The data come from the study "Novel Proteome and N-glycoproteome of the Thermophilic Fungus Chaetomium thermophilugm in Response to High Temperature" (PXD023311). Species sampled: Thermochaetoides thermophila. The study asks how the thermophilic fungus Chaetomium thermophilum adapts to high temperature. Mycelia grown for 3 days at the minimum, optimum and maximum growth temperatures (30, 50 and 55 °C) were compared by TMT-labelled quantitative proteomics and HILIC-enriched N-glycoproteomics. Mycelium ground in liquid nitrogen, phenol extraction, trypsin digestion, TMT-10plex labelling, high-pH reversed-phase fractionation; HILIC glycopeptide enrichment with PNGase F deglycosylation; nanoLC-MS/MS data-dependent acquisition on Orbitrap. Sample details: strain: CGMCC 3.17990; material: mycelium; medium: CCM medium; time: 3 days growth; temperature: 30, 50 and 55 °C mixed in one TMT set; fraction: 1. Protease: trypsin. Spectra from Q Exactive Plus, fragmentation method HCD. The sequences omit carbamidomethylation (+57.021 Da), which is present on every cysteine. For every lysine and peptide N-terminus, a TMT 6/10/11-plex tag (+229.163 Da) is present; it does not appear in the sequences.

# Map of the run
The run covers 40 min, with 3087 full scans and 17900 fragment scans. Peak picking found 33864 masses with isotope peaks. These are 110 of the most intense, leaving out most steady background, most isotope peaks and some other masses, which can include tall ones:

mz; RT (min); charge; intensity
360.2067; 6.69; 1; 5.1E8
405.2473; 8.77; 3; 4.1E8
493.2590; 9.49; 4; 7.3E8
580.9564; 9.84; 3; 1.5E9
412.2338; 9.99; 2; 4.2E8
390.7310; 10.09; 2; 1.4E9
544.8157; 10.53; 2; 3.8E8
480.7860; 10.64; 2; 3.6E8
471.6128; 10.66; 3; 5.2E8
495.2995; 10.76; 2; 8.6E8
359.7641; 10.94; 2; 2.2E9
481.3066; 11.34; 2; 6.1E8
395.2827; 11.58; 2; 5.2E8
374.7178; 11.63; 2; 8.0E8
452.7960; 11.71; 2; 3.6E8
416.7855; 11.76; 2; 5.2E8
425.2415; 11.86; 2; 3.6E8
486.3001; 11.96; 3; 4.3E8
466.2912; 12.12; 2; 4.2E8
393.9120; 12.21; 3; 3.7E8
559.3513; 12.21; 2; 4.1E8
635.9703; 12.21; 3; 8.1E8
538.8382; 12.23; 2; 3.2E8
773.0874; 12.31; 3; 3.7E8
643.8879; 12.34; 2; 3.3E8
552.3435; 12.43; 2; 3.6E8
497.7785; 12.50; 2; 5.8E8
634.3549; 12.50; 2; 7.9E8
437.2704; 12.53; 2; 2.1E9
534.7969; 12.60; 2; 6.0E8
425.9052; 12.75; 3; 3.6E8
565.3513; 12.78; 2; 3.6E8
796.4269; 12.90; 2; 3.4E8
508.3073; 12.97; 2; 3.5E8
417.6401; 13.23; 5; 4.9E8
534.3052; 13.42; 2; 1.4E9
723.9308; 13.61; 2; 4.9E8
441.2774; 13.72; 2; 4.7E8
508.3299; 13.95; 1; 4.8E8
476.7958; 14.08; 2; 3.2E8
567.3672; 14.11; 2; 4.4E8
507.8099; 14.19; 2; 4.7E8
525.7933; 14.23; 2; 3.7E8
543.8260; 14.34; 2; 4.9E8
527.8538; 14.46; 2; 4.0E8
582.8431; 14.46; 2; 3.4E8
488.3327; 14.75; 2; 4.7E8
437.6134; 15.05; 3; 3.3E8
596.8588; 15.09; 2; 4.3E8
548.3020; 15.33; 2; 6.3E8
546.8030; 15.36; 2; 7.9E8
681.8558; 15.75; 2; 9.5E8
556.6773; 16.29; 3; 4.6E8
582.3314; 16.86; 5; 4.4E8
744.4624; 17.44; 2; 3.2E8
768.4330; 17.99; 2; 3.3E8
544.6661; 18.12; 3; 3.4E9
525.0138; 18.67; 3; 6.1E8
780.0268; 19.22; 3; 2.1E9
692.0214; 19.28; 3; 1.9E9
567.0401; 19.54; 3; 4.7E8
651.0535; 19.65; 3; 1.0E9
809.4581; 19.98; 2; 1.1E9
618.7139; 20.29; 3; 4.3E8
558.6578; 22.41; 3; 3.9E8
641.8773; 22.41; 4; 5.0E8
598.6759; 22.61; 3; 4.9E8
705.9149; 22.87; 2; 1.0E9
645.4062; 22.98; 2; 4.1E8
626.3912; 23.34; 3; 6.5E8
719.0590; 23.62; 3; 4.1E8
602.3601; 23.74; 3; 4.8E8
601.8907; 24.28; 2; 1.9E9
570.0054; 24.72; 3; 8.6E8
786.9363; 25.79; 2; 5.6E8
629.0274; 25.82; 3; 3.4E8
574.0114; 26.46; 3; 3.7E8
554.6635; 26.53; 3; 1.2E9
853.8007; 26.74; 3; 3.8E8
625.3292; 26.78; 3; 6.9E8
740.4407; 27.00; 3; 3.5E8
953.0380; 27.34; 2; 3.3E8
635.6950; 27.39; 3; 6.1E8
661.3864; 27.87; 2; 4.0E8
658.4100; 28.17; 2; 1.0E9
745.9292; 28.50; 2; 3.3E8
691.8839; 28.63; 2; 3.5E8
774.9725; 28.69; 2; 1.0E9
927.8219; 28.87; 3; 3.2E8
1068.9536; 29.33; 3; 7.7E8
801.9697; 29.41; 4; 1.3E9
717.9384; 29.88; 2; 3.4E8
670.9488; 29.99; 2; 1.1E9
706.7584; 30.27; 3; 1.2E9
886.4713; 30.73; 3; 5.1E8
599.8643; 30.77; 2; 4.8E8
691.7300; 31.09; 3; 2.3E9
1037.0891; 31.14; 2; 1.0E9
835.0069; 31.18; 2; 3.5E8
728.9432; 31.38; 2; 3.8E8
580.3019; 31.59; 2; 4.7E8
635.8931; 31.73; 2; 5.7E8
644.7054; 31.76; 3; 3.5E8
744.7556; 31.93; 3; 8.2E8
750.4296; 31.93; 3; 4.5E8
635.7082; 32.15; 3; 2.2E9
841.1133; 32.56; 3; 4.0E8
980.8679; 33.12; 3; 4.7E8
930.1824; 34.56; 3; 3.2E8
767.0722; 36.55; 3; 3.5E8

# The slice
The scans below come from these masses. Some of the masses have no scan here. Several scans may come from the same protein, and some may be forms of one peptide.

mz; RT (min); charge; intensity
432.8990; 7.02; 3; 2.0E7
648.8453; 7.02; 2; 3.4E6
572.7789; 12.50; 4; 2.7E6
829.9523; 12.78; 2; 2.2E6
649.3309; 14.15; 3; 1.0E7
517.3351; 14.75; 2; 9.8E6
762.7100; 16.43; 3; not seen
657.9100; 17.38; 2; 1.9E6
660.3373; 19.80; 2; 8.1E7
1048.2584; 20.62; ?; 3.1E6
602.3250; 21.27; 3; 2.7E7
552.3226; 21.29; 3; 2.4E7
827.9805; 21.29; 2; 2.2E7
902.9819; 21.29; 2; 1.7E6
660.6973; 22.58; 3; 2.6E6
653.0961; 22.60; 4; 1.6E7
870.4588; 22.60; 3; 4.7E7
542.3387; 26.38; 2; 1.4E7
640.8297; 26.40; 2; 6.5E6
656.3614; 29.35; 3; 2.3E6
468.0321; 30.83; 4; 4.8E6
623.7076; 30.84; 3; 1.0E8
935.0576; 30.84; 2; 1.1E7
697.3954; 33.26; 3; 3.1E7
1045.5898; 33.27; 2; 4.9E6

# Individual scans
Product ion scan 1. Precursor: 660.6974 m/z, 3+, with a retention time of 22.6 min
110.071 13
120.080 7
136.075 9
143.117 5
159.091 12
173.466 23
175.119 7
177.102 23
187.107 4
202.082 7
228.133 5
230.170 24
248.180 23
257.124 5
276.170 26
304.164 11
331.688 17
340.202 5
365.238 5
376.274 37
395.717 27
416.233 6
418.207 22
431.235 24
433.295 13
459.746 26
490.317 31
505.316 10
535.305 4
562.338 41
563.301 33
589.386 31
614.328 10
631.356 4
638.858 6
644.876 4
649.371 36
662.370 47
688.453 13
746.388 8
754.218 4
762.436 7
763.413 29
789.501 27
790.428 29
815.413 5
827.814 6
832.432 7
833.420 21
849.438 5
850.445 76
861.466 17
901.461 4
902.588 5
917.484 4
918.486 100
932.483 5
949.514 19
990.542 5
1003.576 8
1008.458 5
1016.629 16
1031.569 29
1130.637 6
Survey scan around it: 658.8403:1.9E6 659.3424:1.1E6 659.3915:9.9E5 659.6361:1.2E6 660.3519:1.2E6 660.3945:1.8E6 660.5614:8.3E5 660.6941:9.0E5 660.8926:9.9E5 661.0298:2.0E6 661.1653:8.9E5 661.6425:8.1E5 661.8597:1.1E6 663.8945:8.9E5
Best candidate: DAFVQAGLVSNSGEK (firm, 99%)
Protein: RWD domain-containing protein (CTHT_0029270, G0S839, Chaetomium thermophilum)
Peak assignments: immonium F = 120.080; int. VS = 187.107; int. SN = 202.082; int. VQ = 228.133; intact tag = 230.170; int. QAG = 257.124; y(1) = 376.274; b(2) = 416.233; y(2) = 505.316; a(3) = 535.305; y(3) = 562.338; b(3) = 563.301; y(4)-H2O = 631.356; y(4) = 649.371; b(4) = 662.370; y(5)-NH3 = 746.388; a(5) = 762.436; y(5) = 763.413; b(5) = 790.428; y(6)-H2O = 832.432; y(6)-NH3 = 833.420; y(6) = 850.445; b(6) = 861.466; b(7)-NH3 = 901.461; b(7) = 918.486; y(7)-NH3 = 932.483; y(7) = 949.514; precursor++ = 990.542; a(8) = 1003.576; b(8) = 1031.569; b(9) = 1130.637

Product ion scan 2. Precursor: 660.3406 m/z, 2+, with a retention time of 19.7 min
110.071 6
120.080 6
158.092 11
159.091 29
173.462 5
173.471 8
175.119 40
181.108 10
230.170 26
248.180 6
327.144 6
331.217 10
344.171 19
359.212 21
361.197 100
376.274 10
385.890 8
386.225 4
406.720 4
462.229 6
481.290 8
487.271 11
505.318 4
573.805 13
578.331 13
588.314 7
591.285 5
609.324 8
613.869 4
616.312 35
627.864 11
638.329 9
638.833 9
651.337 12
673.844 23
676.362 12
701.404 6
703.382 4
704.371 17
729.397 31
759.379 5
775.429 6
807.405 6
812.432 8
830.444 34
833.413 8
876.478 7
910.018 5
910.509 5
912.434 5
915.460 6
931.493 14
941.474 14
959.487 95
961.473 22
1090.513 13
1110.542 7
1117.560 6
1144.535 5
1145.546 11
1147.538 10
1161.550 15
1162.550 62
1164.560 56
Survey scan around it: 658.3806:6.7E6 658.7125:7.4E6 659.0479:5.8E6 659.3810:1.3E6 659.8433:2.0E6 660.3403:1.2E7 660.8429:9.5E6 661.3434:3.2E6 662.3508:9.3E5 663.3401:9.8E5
Best candidate: EQELTEWR (firm, 99%)
Protein: V-type proton ATPase subunit a (CTHT_0006730, G0RYH7, Chaetomium thermophilum)
Peak assignments: y(1)-NH3 = 158.092; immonium W = 159.091; y(1) = 175.119; intact tag = 230.170; a(1) = 331.217; y(2)-NH3 = 344.171; b(1) = 359.212; y(2) = 361.197; b(2) = 487.271; a(3) = 588.314; y(4) = 591.285; b(3) = 616.312; precursor-H2O++ = 651.337; a(4) = 701.404; y(5) = 704.371; b(4) = 729.397; b(5)-H2O = 812.432; b(5) = 830.444; y(6) = 833.413; a(6) = 931.493; b(6)-H2O = 941.474; b(6) = 959.487; y(7) = 961.473

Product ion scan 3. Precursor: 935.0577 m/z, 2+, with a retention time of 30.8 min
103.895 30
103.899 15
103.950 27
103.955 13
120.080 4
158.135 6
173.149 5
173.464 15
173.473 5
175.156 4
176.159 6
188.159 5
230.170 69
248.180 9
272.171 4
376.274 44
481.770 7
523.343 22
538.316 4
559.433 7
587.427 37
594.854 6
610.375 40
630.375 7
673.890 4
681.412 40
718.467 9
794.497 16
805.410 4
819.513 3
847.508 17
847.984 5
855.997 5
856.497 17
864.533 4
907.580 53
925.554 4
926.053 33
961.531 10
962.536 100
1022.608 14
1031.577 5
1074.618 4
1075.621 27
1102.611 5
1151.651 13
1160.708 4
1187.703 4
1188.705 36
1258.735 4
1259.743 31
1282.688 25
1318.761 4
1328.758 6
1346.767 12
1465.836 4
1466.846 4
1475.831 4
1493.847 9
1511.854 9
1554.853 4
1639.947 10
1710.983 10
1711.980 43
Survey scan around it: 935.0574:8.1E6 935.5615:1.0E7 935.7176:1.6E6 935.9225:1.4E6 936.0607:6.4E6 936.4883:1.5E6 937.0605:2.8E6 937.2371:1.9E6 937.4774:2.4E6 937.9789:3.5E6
Best candidate: KMEDLIASFK (firm, 99%)
Protein: Chorismate synthase (CTHT_0015480, G0S202, Chaetomium thermophilum)
Peak assignments: immonium F = 120.080; intact tag = 230.170; y(1) = 376.274; y(2) = 523.343; b(5)++ = 538.316; a(1) = 559.433; b(1) = 587.427; b(6)++ = 594.854; y(3) = 610.375; b(7)++ = 630.375; b(8)++ = 673.890; y(4) = 681.412; b(2) = 718.467; y(5) = 794.497; a(3) = 819.513; b(3) = 847.508; y(6) = 907.580; precursor-H2O++ = 926.053; b(4) = 962.536; y(7) = 1022.608; b(5) = 1075.621; y(8) = 1151.651; a(6) = 1160.708; b(6) = 1188.705; b(7) = 1259.743; y(9) = 1282.688; b(8)-H2O = 1328.758; b(8) = 1346.767; b(9)-H2O = 1475.831; b(9) = 1493.847

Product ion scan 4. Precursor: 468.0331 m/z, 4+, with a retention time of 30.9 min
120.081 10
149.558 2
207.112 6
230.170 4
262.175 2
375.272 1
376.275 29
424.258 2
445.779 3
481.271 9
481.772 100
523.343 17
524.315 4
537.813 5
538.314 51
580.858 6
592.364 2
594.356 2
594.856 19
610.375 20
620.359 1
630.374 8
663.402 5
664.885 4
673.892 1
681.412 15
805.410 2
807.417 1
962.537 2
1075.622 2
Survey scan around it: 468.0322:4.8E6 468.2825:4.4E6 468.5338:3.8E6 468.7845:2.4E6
The same neutral mass as scan 3, at another charge and at about the same time. The peaks in common include that scan's b(5)++, b(6)++, b(7)++, b(8)++, y(1), y(2), y(3) and y(4).
Best candidate: KMEDLIASFK (firm, 99%)
Protein: Chorismate synthase (CTHT_0015480, G0S202, Chaetomium thermophilum)
Peak assignments: immonium F = 120.081; intact tag = 230.170; y(2)++ = 262.175; y(1) = 376.275; b(3)++ = 424.258; y(6)-NH3++ = 445.779; b(4)++ = 481.772; y(2) = 523.343; b(5)++ = 538.314; y(3)-H2O = 592.364; b(6)++ = 594.856; y(3) = 610.375; b(7)++ = 630.374; y(4)-H2O = 663.402; b(8)-H2O++ = 664.885; b(8)++ = 673.892; y(4) = 681.412; b(4) = 962.537; b(5) = 1075.622

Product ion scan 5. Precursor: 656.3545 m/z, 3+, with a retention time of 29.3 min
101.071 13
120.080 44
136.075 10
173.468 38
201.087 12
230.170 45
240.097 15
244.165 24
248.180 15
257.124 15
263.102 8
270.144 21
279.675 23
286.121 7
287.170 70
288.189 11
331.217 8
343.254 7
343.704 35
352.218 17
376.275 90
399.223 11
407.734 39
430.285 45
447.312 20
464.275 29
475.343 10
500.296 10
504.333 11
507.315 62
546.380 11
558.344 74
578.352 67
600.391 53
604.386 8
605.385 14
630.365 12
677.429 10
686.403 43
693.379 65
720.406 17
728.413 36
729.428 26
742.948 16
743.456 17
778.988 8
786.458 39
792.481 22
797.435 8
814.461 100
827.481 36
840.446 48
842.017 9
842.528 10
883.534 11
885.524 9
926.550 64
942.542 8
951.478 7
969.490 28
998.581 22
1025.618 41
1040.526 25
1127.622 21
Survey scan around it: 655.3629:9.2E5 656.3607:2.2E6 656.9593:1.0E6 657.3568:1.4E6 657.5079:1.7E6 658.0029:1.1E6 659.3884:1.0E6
Best candidate: TVQQQLAEFDAMK (good, 90%)
Protein: Kinesin-like protein (CTHT_0034320, G0S663, Chaetomium thermophilum)
Peak assignments: immonium Q = 101.071; immonium F = 120.080; int. AE = 201.087; intact tag = 230.170; int. QQ = 257.124; int. FD = 263.102; b(1) = 331.217; y(1) = 376.275; b(2) = 430.285; y(2) = 507.315; b(3) = 558.344; y(3) = 578.352; b(4) = 686.403; y(4) = 693.379; b(5)-NH3 = 797.435; b(5) = 814.461; y(5) = 840.446; y(6)-H2O = 951.478; y(6) = 969.490; b(7) = 998.581; y(7) = 1040.526; b(8) = 1127.622

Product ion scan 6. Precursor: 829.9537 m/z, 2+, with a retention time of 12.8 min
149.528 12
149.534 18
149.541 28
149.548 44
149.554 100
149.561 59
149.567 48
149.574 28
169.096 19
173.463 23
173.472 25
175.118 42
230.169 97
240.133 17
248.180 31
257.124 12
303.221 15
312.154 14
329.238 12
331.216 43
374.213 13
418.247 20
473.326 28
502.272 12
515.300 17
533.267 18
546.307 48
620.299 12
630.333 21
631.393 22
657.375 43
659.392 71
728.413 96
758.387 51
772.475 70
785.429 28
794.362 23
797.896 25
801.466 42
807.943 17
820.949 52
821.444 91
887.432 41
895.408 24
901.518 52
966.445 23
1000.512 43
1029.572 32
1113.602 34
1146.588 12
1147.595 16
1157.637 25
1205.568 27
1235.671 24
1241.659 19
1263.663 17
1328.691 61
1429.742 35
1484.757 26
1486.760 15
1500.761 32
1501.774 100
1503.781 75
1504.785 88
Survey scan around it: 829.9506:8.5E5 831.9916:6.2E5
Best candidate: TSQLIEQQQQAR (firm, 99%)
Protein: Uncharacterized protein (CTHT_0002600, G0RZD7, Chaetomium thermophilum)
Peak assignments: y(1) = 175.118; intact tag = 230.169; a(1) = 303.221; b(1) = 331.216; y(3) = 374.213; b(2) = 418.247; y(4) = 502.272; b(3) = 546.307; y(5) = 630.333; a(4) = 631.393; b(4) = 659.392; y(6) = 758.387; b(5) = 772.475; precursor-H2O++ = 820.949; precursor-NH3++ = 821.444; y(7) = 887.432; b(6) = 901.518; y(8) = 1000.512; b(7) = 1029.572; y(9) = 1113.602; b(8) = 1157.637; y(10) = 1241.659; y(11) = 1328.691

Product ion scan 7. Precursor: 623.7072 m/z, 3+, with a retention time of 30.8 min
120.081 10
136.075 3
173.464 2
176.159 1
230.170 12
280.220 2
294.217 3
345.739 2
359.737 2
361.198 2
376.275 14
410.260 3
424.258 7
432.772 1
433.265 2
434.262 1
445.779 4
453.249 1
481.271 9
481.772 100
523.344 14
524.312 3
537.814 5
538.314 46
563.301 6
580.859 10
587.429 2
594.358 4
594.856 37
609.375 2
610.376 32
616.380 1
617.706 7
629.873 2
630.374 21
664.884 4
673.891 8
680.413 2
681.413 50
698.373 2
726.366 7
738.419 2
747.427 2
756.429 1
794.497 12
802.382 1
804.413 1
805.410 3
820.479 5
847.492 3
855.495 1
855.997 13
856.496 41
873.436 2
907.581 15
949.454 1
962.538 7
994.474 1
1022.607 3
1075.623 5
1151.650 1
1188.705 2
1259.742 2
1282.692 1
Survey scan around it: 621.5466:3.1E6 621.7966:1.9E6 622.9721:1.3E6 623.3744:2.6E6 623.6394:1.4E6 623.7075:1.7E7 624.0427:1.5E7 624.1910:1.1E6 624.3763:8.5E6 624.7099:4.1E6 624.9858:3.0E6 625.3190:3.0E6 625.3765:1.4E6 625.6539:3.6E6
The same neutral mass as scan 3, in a different charge state and at about the same time. Recurring here: scan 3's y(2), y(3), y(4), y(5), y(6), y(7), y(8) and y(9).
Best candidate: KMEDLIASFK (firm, 99%)
Protein: Chorismate synthase (CTHT_0015480, G0S202, Chaetomium thermophilum)
Peak assignments: immonium F = 120.081; intact tag = 230.170; b(1)++ = 294.217; b(2)++ = 359.737; y(1) = 376.275; b(3)++ = 424.258; y(6)-NH3++ = 445.779; b(4)++ = 481.772; y(2) = 523.344; b(5)++ = 538.314; b(1) = 587.429; b(6)++ = 594.856; y(3) = 610.376; precursor-H2O+++ = 617.706; b(7)++ = 630.374; b(8)-H2O++ = 664.884; b(8)++ = 673.891; y(4) = 681.413; b(9)-H2O++ = 738.419; b(9)++ = 747.427; y(5) = 794.497; y(6) = 907.581; b(4) = 962.538; y(7) = 1022.607; b(5) = 1075.623; y(8) = 1151.650; b(6) = 1188.705; b(7) = 1259.742; y(9) = 1282.692

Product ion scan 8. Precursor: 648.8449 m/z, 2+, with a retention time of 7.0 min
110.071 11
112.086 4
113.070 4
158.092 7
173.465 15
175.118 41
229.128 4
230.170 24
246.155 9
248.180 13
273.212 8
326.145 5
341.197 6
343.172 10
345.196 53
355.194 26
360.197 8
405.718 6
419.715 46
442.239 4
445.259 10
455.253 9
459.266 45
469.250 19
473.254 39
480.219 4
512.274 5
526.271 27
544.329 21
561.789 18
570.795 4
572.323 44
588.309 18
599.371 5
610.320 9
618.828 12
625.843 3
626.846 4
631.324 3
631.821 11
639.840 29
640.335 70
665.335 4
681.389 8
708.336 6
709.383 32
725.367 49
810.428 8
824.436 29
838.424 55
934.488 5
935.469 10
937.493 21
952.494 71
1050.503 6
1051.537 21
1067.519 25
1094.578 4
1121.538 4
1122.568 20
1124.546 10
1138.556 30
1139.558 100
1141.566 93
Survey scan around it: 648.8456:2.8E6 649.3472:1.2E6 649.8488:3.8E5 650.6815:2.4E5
Best candidate: DQVHEVNAR (firm, 99%)
Protein: V-type proton ATPase subunit a (CTHT_0006730, G0RYH7, Chaetomium thermophilum)
Peak assignments: immonium H = 110.071; immonium R-NH3 = 112.086; y(1)-NH3 = 158.092; y(1) = 175.118; y(2)-NH3 = 229.128; intact tag = 230.170; y(2) = 246.155; y(3)-NH3 = 343.172; b(1) = 345.196; b(4)++ = 355.194; y(3) = 360.197; b(5)++ = 419.715; y(4)-NH3 = 442.239; a(2) = 445.259; y(4) = 459.266; b(6)++ = 469.250; b(2) = 473.254; int. HEVN = 480.219; b(7)++ = 526.271; a(3) = 544.329; b(8)++ = 561.789; b(3) = 572.323; y(5) = 588.309; precursor-H2O++ = 639.840; precursor-NH3++ = 640.335; a(4) = 681.389; y(6)-NH3 = 708.336; b(4) = 709.383; y(6) = 725.367; a(5) = 810.428; y(7) = 824.436; b(5) = 838.424; y(8)-H2O = 934.488; y(8)-NH3 = 935.469; b(6) = 937.493; y(8) = 952.494; b(7) = 1051.537; a(8) = 1094.578; b(8) = 1122.568

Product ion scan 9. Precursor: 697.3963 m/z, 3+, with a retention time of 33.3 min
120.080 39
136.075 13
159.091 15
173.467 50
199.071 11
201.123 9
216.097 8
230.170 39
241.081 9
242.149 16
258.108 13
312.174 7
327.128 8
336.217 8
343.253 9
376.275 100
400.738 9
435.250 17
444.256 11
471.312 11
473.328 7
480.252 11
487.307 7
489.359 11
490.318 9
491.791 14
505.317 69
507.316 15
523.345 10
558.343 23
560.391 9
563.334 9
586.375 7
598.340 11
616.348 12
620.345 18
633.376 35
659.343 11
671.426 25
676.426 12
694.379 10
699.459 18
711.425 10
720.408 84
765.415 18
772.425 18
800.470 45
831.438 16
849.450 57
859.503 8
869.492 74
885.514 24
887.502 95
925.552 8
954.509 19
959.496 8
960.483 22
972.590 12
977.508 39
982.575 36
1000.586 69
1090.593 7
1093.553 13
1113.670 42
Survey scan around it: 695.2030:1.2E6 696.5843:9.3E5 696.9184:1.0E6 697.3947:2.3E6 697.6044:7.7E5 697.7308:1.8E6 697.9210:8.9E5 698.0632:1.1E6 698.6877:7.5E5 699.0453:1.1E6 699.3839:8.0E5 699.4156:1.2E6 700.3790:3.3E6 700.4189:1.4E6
Best candidate: IQSLESLLQESQEK (firm, 99%)
Protein: Kinesin-like protein (CTHT_0034320, G0S663, Chaetomium thermophilum)
Peak assignments: int. SL = 201.123; int. QS = 216.097; intact tag = 230.170; int. LQ = 242.149; int. QE = 258.108; b(1) = 343.253; y(1) = 376.275; b(2) = 471.312; y(6)-H2O++ = 480.252; y(2)-H2O = 487.307; y(2) = 505.317; b(3) = 558.343; y(3)-NH3 = 616.348; y(3) = 633.376; b(4) = 671.426; y(4) = 720.408; b(5) = 800.470; y(5)-H2O = 831.438; y(5) = 849.450; a(6) = 859.503; b(6)-H2O = 869.492; b(6) = 887.502; y(6)-H2O = 959.496; y(6)-NH3 = 960.483; a(7) = 972.590; y(6) = 977.508; b(7)-H2O = 982.575; b(7) = 1000.586; y(7) = 1090.593; b(8) = 1113.670

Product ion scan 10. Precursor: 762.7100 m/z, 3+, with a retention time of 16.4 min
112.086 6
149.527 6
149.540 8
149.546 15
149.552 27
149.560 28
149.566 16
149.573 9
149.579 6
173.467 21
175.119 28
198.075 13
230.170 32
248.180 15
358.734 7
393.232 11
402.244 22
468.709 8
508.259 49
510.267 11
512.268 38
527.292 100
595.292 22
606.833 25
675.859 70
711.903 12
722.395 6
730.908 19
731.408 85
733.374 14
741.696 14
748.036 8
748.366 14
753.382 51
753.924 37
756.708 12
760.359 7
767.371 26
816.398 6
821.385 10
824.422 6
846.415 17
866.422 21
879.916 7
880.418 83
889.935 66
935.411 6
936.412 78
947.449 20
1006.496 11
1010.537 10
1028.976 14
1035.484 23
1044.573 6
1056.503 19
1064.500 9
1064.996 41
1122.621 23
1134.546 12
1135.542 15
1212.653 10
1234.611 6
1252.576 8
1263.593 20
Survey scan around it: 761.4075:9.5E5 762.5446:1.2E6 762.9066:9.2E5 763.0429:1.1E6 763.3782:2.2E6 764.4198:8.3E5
Best candidate: YDSPEDVVENRPEPPTGR (firm, 99%)
Protein: Putative paired amphipathic helix protein (CTHT_0054930, G0SBV5, Chaetomium thermophilum)
Peak assignments: immonium R-NH3 = 112.086; y(1) = 175.119; intact tag = 230.170; b(1) = 393.232; b(2) = 508.259; y(5)-NH3 = 510.267; y(9)++ = 512.268; y(5) = 527.292; b(3) = 595.292; y(12)++ = 675.859; y(13)++ = 733.374; y(7) = 753.382; precursor-H2O+++ = 756.708; b(11)++ = 767.371; b(5) = 821.385; y(15)++ = 846.415; b(13)++ = 880.418; y(16)++ = 889.935; b(6) = 936.412; y(17)++ = 947.449; y(9)-NH3 = 1006.496; b(7) = 1035.484; b(17)++ = 1056.503; b(8) = 1134.546; y(10)-NH3 = 1135.542; y(11)-NH3 = 1234.611; b(9) = 1263.593

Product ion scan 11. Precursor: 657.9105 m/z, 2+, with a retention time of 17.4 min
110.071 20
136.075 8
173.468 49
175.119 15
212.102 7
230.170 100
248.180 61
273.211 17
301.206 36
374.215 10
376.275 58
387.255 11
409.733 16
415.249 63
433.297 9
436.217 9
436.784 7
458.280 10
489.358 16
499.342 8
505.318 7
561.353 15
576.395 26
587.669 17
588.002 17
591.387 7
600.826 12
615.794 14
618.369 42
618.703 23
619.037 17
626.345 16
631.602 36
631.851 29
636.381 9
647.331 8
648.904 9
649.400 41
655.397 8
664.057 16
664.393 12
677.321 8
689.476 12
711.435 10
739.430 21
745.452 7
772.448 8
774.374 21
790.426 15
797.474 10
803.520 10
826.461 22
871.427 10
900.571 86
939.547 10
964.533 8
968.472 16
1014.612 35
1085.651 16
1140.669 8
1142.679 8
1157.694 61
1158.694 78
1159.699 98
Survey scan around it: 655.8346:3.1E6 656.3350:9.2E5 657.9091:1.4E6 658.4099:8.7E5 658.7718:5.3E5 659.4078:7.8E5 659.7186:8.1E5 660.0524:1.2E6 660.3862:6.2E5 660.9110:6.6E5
Best candidate: ANPNLSLK (firm, 99%)
Protein: Putative mitochondrial translation system protein (CTHT_0066440, G0SGI4, Chaetomium thermophilum)
Peak assignments: intact tag = 230.170; a(1) = 273.211; b(1) = 301.206; y(1) = 376.275; a(2) = 387.255; b(2) = 415.249; y(2) = 489.358; y(3) = 576.395; b(4) = 626.345; precursor-H2O++ = 648.904; precursor-NH3++ = 649.400; y(4) = 689.476; a(5) = 711.435; b(5) = 739.430; y(5) = 803.520; b(6) = 826.461; y(6) = 900.571; b(7) = 939.547; y(7) = 1014.612

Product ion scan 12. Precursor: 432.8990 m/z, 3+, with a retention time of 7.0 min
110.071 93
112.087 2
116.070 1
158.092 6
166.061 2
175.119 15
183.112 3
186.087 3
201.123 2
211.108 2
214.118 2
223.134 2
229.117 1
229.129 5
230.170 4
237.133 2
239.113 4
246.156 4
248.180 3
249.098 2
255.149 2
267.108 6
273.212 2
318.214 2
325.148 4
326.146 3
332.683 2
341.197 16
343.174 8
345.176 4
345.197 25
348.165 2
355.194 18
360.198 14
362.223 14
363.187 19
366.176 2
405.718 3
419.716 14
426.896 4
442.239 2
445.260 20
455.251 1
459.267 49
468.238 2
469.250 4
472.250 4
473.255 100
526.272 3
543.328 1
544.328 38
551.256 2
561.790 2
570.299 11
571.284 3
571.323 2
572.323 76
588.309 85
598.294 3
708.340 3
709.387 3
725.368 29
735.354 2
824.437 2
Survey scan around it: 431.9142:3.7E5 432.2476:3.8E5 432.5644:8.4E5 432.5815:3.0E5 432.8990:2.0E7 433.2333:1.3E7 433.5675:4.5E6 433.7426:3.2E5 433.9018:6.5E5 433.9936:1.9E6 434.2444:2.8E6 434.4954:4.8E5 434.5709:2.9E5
Same neutral mass as scan 8, at another charge and at about the same time. Recurring here: scan 8's b(8)++, y(1), y(2), y(3), y(4), y(5), y(6) and y(7).
Best candidate: DQVHEVNAR (firm, 99%)
Protein: V-type proton ATPase subunit a (CTHT_0006730, G0RYH7, Chaetomium thermophilum)
Peak assignments: immonium H = 110.071; immonium R-NH3 = 112.087; y(1)-NH3 = 158.092; y(1) = 175.119; int. NA = 186.087; int. EV-CO = 201.123; int. EV-H2O = 211.108; int. VN = 214.118; int. EV = 229.117; y(2)-NH3 = 229.129; intact tag = 230.170; int. VH = 237.133; int. HE-CO = 239.113; y(2) = 246.156; int. HE-H2O = 249.098; int. HE = 267.108; y(3)-NH3 = 343.174; b(1) = 345.197; int. VHE-H2O = 348.165; b(4)++ = 355.194; y(3) = 360.198; y(6)++ = 363.187; int. VHE = 366.176; b(5)++ = 419.716; precursor-H2O+++ = 426.896; y(4)-NH3 = 442.239; a(2) = 445.260; y(4) = 459.267; y(8)-NH3++ = 468.238; b(6)++ = 469.250; b(2) = 473.255; b(7)++ = 526.272; a(3) = 544.328; b(8)++ = 561.790; y(5)-H2O = 570.299; y(5)-NH3 = 571.284; b(3) = 572.323; y(5) = 588.309; y(6)-NH3 = 708.340; b(4) = 709.387; y(6) = 725.368; y(7) = 824.437

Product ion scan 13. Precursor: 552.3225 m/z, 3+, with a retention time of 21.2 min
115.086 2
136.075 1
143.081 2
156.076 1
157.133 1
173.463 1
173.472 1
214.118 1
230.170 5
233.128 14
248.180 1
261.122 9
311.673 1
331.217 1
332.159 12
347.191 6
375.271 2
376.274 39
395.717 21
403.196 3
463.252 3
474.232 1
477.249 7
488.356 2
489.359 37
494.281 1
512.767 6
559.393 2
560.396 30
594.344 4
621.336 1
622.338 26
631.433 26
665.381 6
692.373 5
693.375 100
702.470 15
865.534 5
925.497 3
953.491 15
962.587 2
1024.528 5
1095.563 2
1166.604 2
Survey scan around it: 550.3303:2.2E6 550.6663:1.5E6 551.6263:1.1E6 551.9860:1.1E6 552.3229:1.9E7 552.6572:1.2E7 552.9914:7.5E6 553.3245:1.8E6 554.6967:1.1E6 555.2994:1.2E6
Best candidate: TYGAAPYAAAIK (firm, 99%)
Protein: 26S proteasome regulatory subunit 7 homolog (CTHT_0054470, G0SBR1, Chaetomium thermophilum)
Peak assignments: int. AA-CO = 115.086; immonium Y = 136.075; int. AA = 143.081; int. AAA = 214.118; intact tag = 230.170; int. PY-CO = 233.128; int. PY = 261.122; b(1) = 331.217; int. APY = 332.159; y(1) = 376.274; int. AAPY = 403.196; int. PYAAA = 474.232; y(2) = 489.359; b(2) = 494.281; y(3) = 560.396; a(4) = 594.344; b(4) = 622.338; y(4) = 631.433; a(5) = 665.381; b(5) = 693.375; y(5) = 702.470; y(6) = 865.534; a(7) = 925.497; b(7) = 953.491; y(7) = 962.587; b(8) = 1024.528; b(9) = 1095.563; b(10) = 1166.604

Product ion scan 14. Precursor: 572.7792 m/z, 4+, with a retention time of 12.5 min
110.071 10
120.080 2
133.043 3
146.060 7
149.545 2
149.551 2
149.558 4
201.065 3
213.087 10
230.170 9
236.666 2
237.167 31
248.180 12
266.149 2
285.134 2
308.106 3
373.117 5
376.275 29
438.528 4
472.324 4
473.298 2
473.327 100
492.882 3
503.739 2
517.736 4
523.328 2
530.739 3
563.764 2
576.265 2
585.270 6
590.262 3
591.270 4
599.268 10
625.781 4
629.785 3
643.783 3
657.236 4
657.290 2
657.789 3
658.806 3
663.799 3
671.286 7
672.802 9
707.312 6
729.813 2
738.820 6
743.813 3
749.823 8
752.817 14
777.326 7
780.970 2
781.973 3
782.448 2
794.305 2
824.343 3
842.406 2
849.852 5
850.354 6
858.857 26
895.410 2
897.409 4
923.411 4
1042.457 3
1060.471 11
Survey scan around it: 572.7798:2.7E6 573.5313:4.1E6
Best candidate: no reliable match

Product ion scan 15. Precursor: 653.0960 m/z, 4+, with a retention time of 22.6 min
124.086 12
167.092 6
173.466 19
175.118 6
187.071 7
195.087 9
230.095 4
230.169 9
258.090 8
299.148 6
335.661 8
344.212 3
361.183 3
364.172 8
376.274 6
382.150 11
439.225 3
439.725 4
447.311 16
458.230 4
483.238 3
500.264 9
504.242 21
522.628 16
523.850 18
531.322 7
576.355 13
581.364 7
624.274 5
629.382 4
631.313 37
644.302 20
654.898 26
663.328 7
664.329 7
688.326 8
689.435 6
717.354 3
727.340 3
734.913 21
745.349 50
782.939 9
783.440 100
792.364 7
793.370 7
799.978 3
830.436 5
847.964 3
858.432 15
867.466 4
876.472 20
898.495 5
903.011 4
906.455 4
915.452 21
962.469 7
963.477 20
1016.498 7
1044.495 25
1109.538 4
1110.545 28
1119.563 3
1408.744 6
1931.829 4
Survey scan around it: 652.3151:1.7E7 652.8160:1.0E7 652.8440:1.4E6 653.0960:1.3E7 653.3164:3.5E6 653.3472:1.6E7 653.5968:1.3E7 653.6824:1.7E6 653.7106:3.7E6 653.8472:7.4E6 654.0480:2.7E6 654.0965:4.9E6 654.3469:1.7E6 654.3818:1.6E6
Best candidate: NCPSGLGEPCFDKLEAK (firm, 99%)
Protein: Chorismate synthase (CTHT_0015480, G0S202, Chaetomium thermophilum)
Peak assignments: int. GE = 187.071; int. CP-CO = 230.095; intact tag = 230.169; int. CP = 258.090; b(1) = 344.212; y(1) = 376.274; y(2) = 447.311; b(2) = 504.242; y(9)+++ = 522.628; y(5)++ = 523.850; y(3) = 576.355; y(6)++ = 581.364; y(7)++ = 654.898; b(4) = 688.326; y(4) = 689.435; a(5) = 717.354; b(5)-H2O = 727.340; y(8)++ = 734.913; b(5) = 745.349; y(9)++ = 783.440; a(6) = 830.436; y(10)++ = 847.964; b(6) = 858.432; y(11)-H2O++ = 867.466; y(11)++ = 876.472; b(7) = 915.452; a(8) = 1016.498; b(8) = 1044.495

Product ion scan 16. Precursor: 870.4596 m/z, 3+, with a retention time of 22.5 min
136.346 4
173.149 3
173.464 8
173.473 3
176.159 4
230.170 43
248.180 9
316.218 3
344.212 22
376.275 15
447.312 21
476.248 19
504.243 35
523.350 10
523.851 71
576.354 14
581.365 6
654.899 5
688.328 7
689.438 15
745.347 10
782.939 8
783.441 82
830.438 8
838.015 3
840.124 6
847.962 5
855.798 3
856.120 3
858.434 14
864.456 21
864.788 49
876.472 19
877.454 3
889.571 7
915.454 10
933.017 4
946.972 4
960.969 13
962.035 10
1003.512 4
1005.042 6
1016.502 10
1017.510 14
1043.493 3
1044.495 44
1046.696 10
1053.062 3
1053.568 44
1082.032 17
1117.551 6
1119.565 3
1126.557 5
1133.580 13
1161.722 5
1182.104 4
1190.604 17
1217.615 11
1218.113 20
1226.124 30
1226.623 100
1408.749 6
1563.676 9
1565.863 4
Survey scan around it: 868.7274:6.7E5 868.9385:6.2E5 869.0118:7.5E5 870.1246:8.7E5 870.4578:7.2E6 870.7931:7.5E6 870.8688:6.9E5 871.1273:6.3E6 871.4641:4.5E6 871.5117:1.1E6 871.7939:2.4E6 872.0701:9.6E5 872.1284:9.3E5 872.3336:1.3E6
The same neutral mass as scan 15, in a different charge state and at about the same time. The peaks in common include scan 15's y(3), y(4), y(5)++, y(6)++, y(7)++, y(9)++, y(10)++ and y(11)++.
Best candidate: NCPSGLGEPCFDKLEAK (firm, 99%)
Protein: Chorismate synthase (CTHT_0015480, G0S202, Chaetomium thermophilum)
Peak assignments: intact tag = 230.170; a(1) = 316.218; b(1) = 344.212; y(1) = 376.275; y(2) = 447.312; a(2) = 476.248; b(2) = 504.243; y(5)++ = 523.851; y(3) = 576.354; y(6)++ = 581.365; y(7)++ = 654.899; b(4) = 688.328; y(4) = 689.438; b(5) = 745.347; y(9)++ = 783.441; a(6) = 830.438; y(10)++ = 847.962; b(6) = 858.434; precursor-H2O+++ = 864.456; precursor-NH3+++ = 864.788; y(11)++ = 876.472; b(7) = 915.454; y(12)++ = 933.017; b(13)++ = 960.969; y(14)++ = 1005.042; a(8) = 1016.502; b(14)++ = 1017.510; b(8) = 1044.495; y(5) = 1046.696; y(15)++ = 1053.568; b(15)++ = 1082.032; b(16)++ = 1117.551; y(16)++ = 1133.580; y(6) = 1161.722; b(12) = 1563.676; y(9) = 1565.863

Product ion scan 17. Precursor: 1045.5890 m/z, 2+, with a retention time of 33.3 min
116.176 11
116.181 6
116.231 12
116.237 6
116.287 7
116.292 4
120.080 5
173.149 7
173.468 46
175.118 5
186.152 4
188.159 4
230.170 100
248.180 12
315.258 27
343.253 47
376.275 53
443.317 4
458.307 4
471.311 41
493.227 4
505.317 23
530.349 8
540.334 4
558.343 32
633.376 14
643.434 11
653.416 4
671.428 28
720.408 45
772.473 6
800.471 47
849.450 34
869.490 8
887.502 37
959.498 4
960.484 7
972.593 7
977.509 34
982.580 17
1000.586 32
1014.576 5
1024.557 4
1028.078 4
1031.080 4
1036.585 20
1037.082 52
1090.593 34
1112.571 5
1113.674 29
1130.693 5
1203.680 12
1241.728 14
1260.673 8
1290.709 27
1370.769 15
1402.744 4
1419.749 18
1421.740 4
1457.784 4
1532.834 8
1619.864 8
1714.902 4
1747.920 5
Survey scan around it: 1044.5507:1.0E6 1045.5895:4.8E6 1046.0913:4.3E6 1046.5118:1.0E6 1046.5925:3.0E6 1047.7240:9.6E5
The same neutral mass as scan 9, at another charge and at about the same time. Shared peaks include that scan's b(8), y(1), y(2), y(3), y(4), y(5), y(6) and y(7).
Best candidate: IQSLESLLQESQEK (firm, 99%)
Protein: Kinesin-like protein (CTHT_0034320, G0S663, Chaetomium thermophilum)
Peak assignments: intact tag = 230.170; a(1) = 315.258; b(1) = 343.253; y(1) = 376.275; a(2) = 443.317; b(2) = 471.311; y(2) = 505.317; a(3) = 530.349; b(3)-H2O = 540.334; b(3) = 558.343; y(3) = 633.376; a(4) = 643.434; b(4)-H2O = 653.416; b(4) = 671.428; y(4) = 720.408; a(5) = 772.473; b(5) = 800.471; y(5) = 849.450; b(6)-H2O = 869.490; b(6) = 887.502; y(6)-H2O = 959.498; y(6)-NH3 = 960.484; a(7) = 972.593; y(6) = 977.509; b(7)-H2O = 982.580; b(7) = 1000.586; precursor-H2O++ = 1036.585; precursor-NH3++ = 1037.082; y(7) = 1090.593; b(8) = 1113.674; y(8) = 1203.680; b(9) = 1241.728; y(9) = 1290.709; b(10) = 1370.769; y(10) = 1419.749; y(11) = 1532.834; y(12) = 1619.864; b(13) = 1714.902; y(13) = 1747.920

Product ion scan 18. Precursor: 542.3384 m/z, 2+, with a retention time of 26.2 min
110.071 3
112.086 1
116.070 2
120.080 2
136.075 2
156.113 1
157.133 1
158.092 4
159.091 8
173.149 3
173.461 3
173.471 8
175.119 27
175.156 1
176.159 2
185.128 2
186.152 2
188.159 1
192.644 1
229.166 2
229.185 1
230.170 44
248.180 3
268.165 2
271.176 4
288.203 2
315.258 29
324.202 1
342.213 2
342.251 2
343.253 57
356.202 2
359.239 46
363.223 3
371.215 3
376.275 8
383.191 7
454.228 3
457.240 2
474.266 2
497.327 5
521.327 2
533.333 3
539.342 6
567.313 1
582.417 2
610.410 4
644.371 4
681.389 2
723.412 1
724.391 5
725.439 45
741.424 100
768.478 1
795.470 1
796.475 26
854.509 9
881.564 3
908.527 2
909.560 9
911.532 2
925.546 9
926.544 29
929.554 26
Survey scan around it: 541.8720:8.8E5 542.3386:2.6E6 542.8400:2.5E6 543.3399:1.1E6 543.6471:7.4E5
Best candidate: LPGLDALR (firm, 99%)
Protein: Putative ubiquitin binding protein (CTHT_0004050, G0RZS8, Chaetomium thermophilum)
Peak assignments: immonium R-NH3 = 112.086; int. AL-CO = 157.133; y(1)-NH3 = 158.092; y(1) = 175.119; int. AL = 185.128; intact tag = 230.170; int. PGL = 268.165; y(2)-NH3 = 271.176; y(2) = 288.203; a(1) = 315.258; y(3)-NH3 = 342.213; b(1) = 343.253; y(3) = 359.239; y(7)++ = 371.215; int. PGLD = 383.191; int. PGLDA = 454.228; y(4)-NH3 = 457.240; y(4) = 474.266; b(3) = 497.327; precursor-H2O++ = 533.333; int. PGLDAL = 567.313; a(4) = 582.417; b(4) = 610.410; y(6) = 644.371; y(7)-H2O = 723.412; y(7)-NH3 = 724.391; b(5) = 725.439; y(7) = 741.424; a(6) = 768.478; b(6) = 796.475; a(7) = 881.564; b(7) = 909.560

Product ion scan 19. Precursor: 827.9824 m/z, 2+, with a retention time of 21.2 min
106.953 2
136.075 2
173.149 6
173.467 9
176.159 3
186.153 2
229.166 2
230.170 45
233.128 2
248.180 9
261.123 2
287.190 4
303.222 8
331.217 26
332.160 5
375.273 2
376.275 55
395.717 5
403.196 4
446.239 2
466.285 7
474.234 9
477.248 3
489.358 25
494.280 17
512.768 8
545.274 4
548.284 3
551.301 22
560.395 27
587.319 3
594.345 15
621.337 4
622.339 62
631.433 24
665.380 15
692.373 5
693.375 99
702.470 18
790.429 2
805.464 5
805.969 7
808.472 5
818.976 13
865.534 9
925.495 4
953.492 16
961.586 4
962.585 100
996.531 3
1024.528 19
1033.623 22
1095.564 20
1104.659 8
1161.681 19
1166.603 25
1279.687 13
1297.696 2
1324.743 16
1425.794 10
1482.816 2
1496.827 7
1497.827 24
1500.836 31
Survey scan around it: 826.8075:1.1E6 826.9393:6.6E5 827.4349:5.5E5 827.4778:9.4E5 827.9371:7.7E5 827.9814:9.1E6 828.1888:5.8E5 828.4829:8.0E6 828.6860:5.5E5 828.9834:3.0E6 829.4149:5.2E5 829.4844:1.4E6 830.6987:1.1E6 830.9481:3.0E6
Same neutral mass as scan 13, in a different charge state and at about the same time. Shared peaks include scan 13's b(10), y(1), y(2), y(3), y(4), y(5), y(6) and y(7).
Best candidate: TYGAAPYAAAIK (firm, 99%)
Protein: 26S proteasome regulatory subunit 7 homolog (CTHT_0054470, G0SBR1, Chaetomium thermophilum)
Peak assignments: immonium Y = 136.075; intact tag = 230.170; int. PY-CO = 233.128; int. PY = 261.123; a(1) = 303.222; b(1) = 331.217; int. APY = 332.160; y(1) = 376.275; int. AAPY = 403.196; a(2) = 466.285; int. PYAAA = 474.234; y(2) = 489.358; b(2) = 494.280; b(3) = 551.301; y(3) = 560.395; int. PYAAAI = 587.319; a(4) = 594.345; b(4) = 622.339; y(4) = 631.433; a(5) = 665.380; b(5) = 693.375; y(5) = 702.470; b(6) = 790.429; precursor-H2O++ = 818.976; y(6) = 865.534; a(7) = 925.495; b(7) = 953.492; y(7) = 962.585; a(8) = 996.531; b(8) = 1024.528; y(8) = 1033.623; b(9) = 1095.564; y(9) = 1104.659; y(10) = 1161.681; b(10) = 1166.603; b(11) = 1279.687; y(11) = 1324.743

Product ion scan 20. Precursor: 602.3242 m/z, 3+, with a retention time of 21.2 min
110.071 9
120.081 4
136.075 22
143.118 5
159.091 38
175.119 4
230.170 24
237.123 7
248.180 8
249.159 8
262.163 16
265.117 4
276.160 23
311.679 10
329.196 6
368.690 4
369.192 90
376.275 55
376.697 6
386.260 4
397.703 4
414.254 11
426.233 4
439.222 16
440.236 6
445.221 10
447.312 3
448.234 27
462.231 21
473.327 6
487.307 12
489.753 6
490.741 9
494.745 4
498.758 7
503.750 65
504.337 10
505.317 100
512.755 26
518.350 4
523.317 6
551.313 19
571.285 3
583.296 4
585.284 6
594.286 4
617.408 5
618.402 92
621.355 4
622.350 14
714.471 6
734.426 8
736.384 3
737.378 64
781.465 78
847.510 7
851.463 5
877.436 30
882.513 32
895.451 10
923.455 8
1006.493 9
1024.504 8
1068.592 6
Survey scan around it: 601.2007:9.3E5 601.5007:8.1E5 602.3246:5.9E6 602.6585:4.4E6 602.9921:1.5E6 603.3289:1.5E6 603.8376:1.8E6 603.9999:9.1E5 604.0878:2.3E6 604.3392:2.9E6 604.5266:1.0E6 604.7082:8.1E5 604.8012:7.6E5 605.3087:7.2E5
Best candidate: PSHADWTYLEK (firm, 99%)
Protein: Chorismate synthase (CTHT_0015480, G0S202, Chaetomium thermophilum)
Peak assignments: immonium H = 110.071; immonium Y = 136.075; immonium W = 159.091; intact tag = 230.170; int. TY-CO = 237.123; int. TY = 265.117; b(3)++ = 276.160; b(4)++ = 311.679; b(5)++ = 369.192; y(1) = 376.275; a(2) = 386.260; b(2) = 414.254; b(6)++ = 462.231; y(2)-H2O = 487.307; b(7)-H2O++ = 503.750; y(2) = 505.317; b(7)++ = 512.755; a(3) = 523.317; b(3) = 551.313; b(8)-H2O++ = 585.284; b(8)++ = 594.286; y(3) = 618.402; b(4) = 622.350; b(5) = 737.378; y(4) = 781.465; y(5) = 882.513; b(6) = 923.455; b(7)-H2O = 1006.493; b(7) = 1024.504; y(6) = 1068.592

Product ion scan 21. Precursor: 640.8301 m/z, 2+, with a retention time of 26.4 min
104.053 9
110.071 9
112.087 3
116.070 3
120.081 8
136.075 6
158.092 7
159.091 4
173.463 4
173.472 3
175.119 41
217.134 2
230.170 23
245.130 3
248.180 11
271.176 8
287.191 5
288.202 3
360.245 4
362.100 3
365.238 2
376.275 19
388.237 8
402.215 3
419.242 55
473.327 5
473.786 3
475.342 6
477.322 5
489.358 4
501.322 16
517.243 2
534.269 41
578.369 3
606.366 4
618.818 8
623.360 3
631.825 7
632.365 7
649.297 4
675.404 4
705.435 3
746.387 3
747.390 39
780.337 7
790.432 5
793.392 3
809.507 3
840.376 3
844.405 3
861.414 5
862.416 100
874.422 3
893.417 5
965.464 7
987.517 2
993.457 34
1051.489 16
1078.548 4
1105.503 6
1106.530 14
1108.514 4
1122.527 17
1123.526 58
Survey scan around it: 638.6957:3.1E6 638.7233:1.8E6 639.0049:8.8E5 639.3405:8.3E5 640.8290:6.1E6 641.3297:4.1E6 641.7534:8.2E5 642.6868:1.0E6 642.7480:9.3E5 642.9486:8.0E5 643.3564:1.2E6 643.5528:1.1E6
Best candidate: GTLMDDMLR (firm, 99%)
Protein: Protein arginine methyltransferase NDUFAF7 (CTHT_0070890, G0SFH9, Chaetomium thermophilum)
Peak assignments: immonium M = 104.053; immonium R-NH3 = 112.087; y(1)-NH3 = 158.092; y(1) = 175.119; int. LM-CO = 217.134; intact tag = 230.170; int. LM = 245.130; y(2)-NH3 = 271.176; b(1) = 287.191; y(2) = 288.202; a(2) = 360.245; int. MDD = 362.100; b(2) = 388.237; y(3)-NH3 = 402.215; y(3) = 419.242; a(3) = 473.327; b(3) = 501.322; y(4)-NH3 = 517.243; y(4) = 534.269; precursor-H2O++ = 631.825; b(4) = 632.365; y(5) = 649.297; b(5) = 747.390; y(6) = 780.337; b(6)-H2O = 844.405; b(6) = 862.416; y(7) = 893.417; a(7) = 965.464; b(7) = 993.457; a(8) = 1078.548; b(8) = 1106.530

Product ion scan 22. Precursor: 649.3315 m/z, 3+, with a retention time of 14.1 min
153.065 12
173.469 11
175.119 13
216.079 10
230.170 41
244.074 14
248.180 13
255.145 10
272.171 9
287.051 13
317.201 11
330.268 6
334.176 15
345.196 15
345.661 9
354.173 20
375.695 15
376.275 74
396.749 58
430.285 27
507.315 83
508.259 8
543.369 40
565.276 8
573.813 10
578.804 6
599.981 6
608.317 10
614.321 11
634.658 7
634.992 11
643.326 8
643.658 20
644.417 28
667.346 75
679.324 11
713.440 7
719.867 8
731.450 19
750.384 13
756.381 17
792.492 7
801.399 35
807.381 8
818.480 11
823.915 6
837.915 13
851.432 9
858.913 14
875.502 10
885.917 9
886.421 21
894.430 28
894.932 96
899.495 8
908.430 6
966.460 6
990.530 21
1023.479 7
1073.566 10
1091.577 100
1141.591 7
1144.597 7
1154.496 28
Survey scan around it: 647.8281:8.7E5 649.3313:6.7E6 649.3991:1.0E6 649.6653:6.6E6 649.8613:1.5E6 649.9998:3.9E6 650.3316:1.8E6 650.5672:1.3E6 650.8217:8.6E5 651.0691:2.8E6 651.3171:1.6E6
Best candidate: DYGNQTMDKYPR (firm, 99%)
Protein: Chorismate synthase (CTHT_0015480, G0S202, Chaetomium thermophilum)
Peak assignments: y(1) = 175.119; intact tag = 230.170; y(2)-NH3 = 255.145; y(2) = 272.171; a(1) = 317.201; b(1) = 345.196; y(4)++ = 396.749; b(2) = 508.259; b(3) = 565.276; precursor-H2O+++ = 643.326; precursor-NH3+++ = 643.658; b(4) = 679.324; y(10)++ = 719.867; b(9)++ = 756.381; y(4) = 792.492; y(11)++ = 801.399; b(5) = 807.381; b(10)++ = 837.915; b(6) = 908.430; b(8) = 1154.496

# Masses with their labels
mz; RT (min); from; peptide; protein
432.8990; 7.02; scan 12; DQVHEVNAR; V-type proton ATPase subunit a (G0RYH7)
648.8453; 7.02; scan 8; DQVHEVNAR; V-type proton ATPase subunit a (G0RYH7)
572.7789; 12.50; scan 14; not assigned; -
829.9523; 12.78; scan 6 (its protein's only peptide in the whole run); TSQLIEQQQQAR; Uncharacterized protein (G0RZD7) (rests on one peptide)
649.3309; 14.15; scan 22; DYGNQTMDKYPR; Chorismate synthase (G0S202)
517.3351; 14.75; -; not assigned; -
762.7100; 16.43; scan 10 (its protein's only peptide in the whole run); YDSPEDVVENRPEPPTGR; Putative paired amphipathic helix protein (G0SBV5) (rests on one peptide)
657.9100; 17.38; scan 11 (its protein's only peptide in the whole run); ANPNLSLK; Putative mitochondrial translation system protein (G0SGI4) (rests on one peptide)
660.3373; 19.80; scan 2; EQELTEWR; V-type proton ATPase subunit a (G0RYH7)
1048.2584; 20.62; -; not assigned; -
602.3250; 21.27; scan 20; PSHADWTYLEK; Chorismate synthase (G0S202)
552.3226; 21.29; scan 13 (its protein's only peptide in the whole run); TYGAAPYAAAIK; 26S proteasome regulatory subunit 7 homolog (G0SBR1) (rests on one peptide)
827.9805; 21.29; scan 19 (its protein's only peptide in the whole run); TYGAAPYAAAIK; 26S proteasome regulatory subunit 7 homolog (G0SBR1) (rests on one peptide)
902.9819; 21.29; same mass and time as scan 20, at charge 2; PSHADWTYLEK; Chorismate synthase (G0S202)
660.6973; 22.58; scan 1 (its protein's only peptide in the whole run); DAFVQAGLVSNSGEK; RWD domain-containing protein (G0S839) (rests on one peptide)
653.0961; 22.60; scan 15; NCPSGLGEPCFDKLEAK; Chorismate synthase (G0S202)
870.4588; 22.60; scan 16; NCPSGLGEPCFDKLEAK; Chorismate synthase (G0S202)
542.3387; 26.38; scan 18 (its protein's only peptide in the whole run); LPGLDALR; Putative ubiquitin binding protein (G0RZS8) (rests on one peptide)
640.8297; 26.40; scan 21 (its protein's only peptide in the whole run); GTLMDDMLR; Protein arginine methyltransferase NDUFAF7 (G0SFH9) (rests on one peptide)
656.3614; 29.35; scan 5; TVQQQLAEFDAMK; Kinesin-like protein (G0S663)
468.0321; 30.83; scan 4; KMEDLIASFK; Chorismate synthase (G0S202)
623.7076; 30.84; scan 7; KMEDLIASFK; Chorismate synthase (G0S202)
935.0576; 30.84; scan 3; KMEDLIASFK; Chorismate synthase (G0S202)
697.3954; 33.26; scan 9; IQSLESLLQESQEK; Kinesin-like protein (G0S663)
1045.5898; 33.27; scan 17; IQSLESLLQESQEK; Kinesin-like protein (G0S663)

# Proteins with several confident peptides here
- Scans 2, 8 and 12: 2 peptides of V-type proton ATPase subunit a (CTHT_0006730, G0RYH7, Chaetomium thermophilum). These scans cover residues 129-136 and 280-288 of its 878 residues.
- Scans 3, 4, 7, 15, 16, 20 and 22: 4 peptides of Chorismate synthase (CTHT_0015480, G0S202, Chaetomium thermophilum). These scans cover residues 92-114, 209-218 and 234-250 of its 427 residues.
- Scans 5, 9 and 17: 2 peptides of Kinesin-like protein (CTHT_0034320, G0S663, Chaetomium thermophilum). These scans cover residues 734-746 and 832-845 of its 939 residues.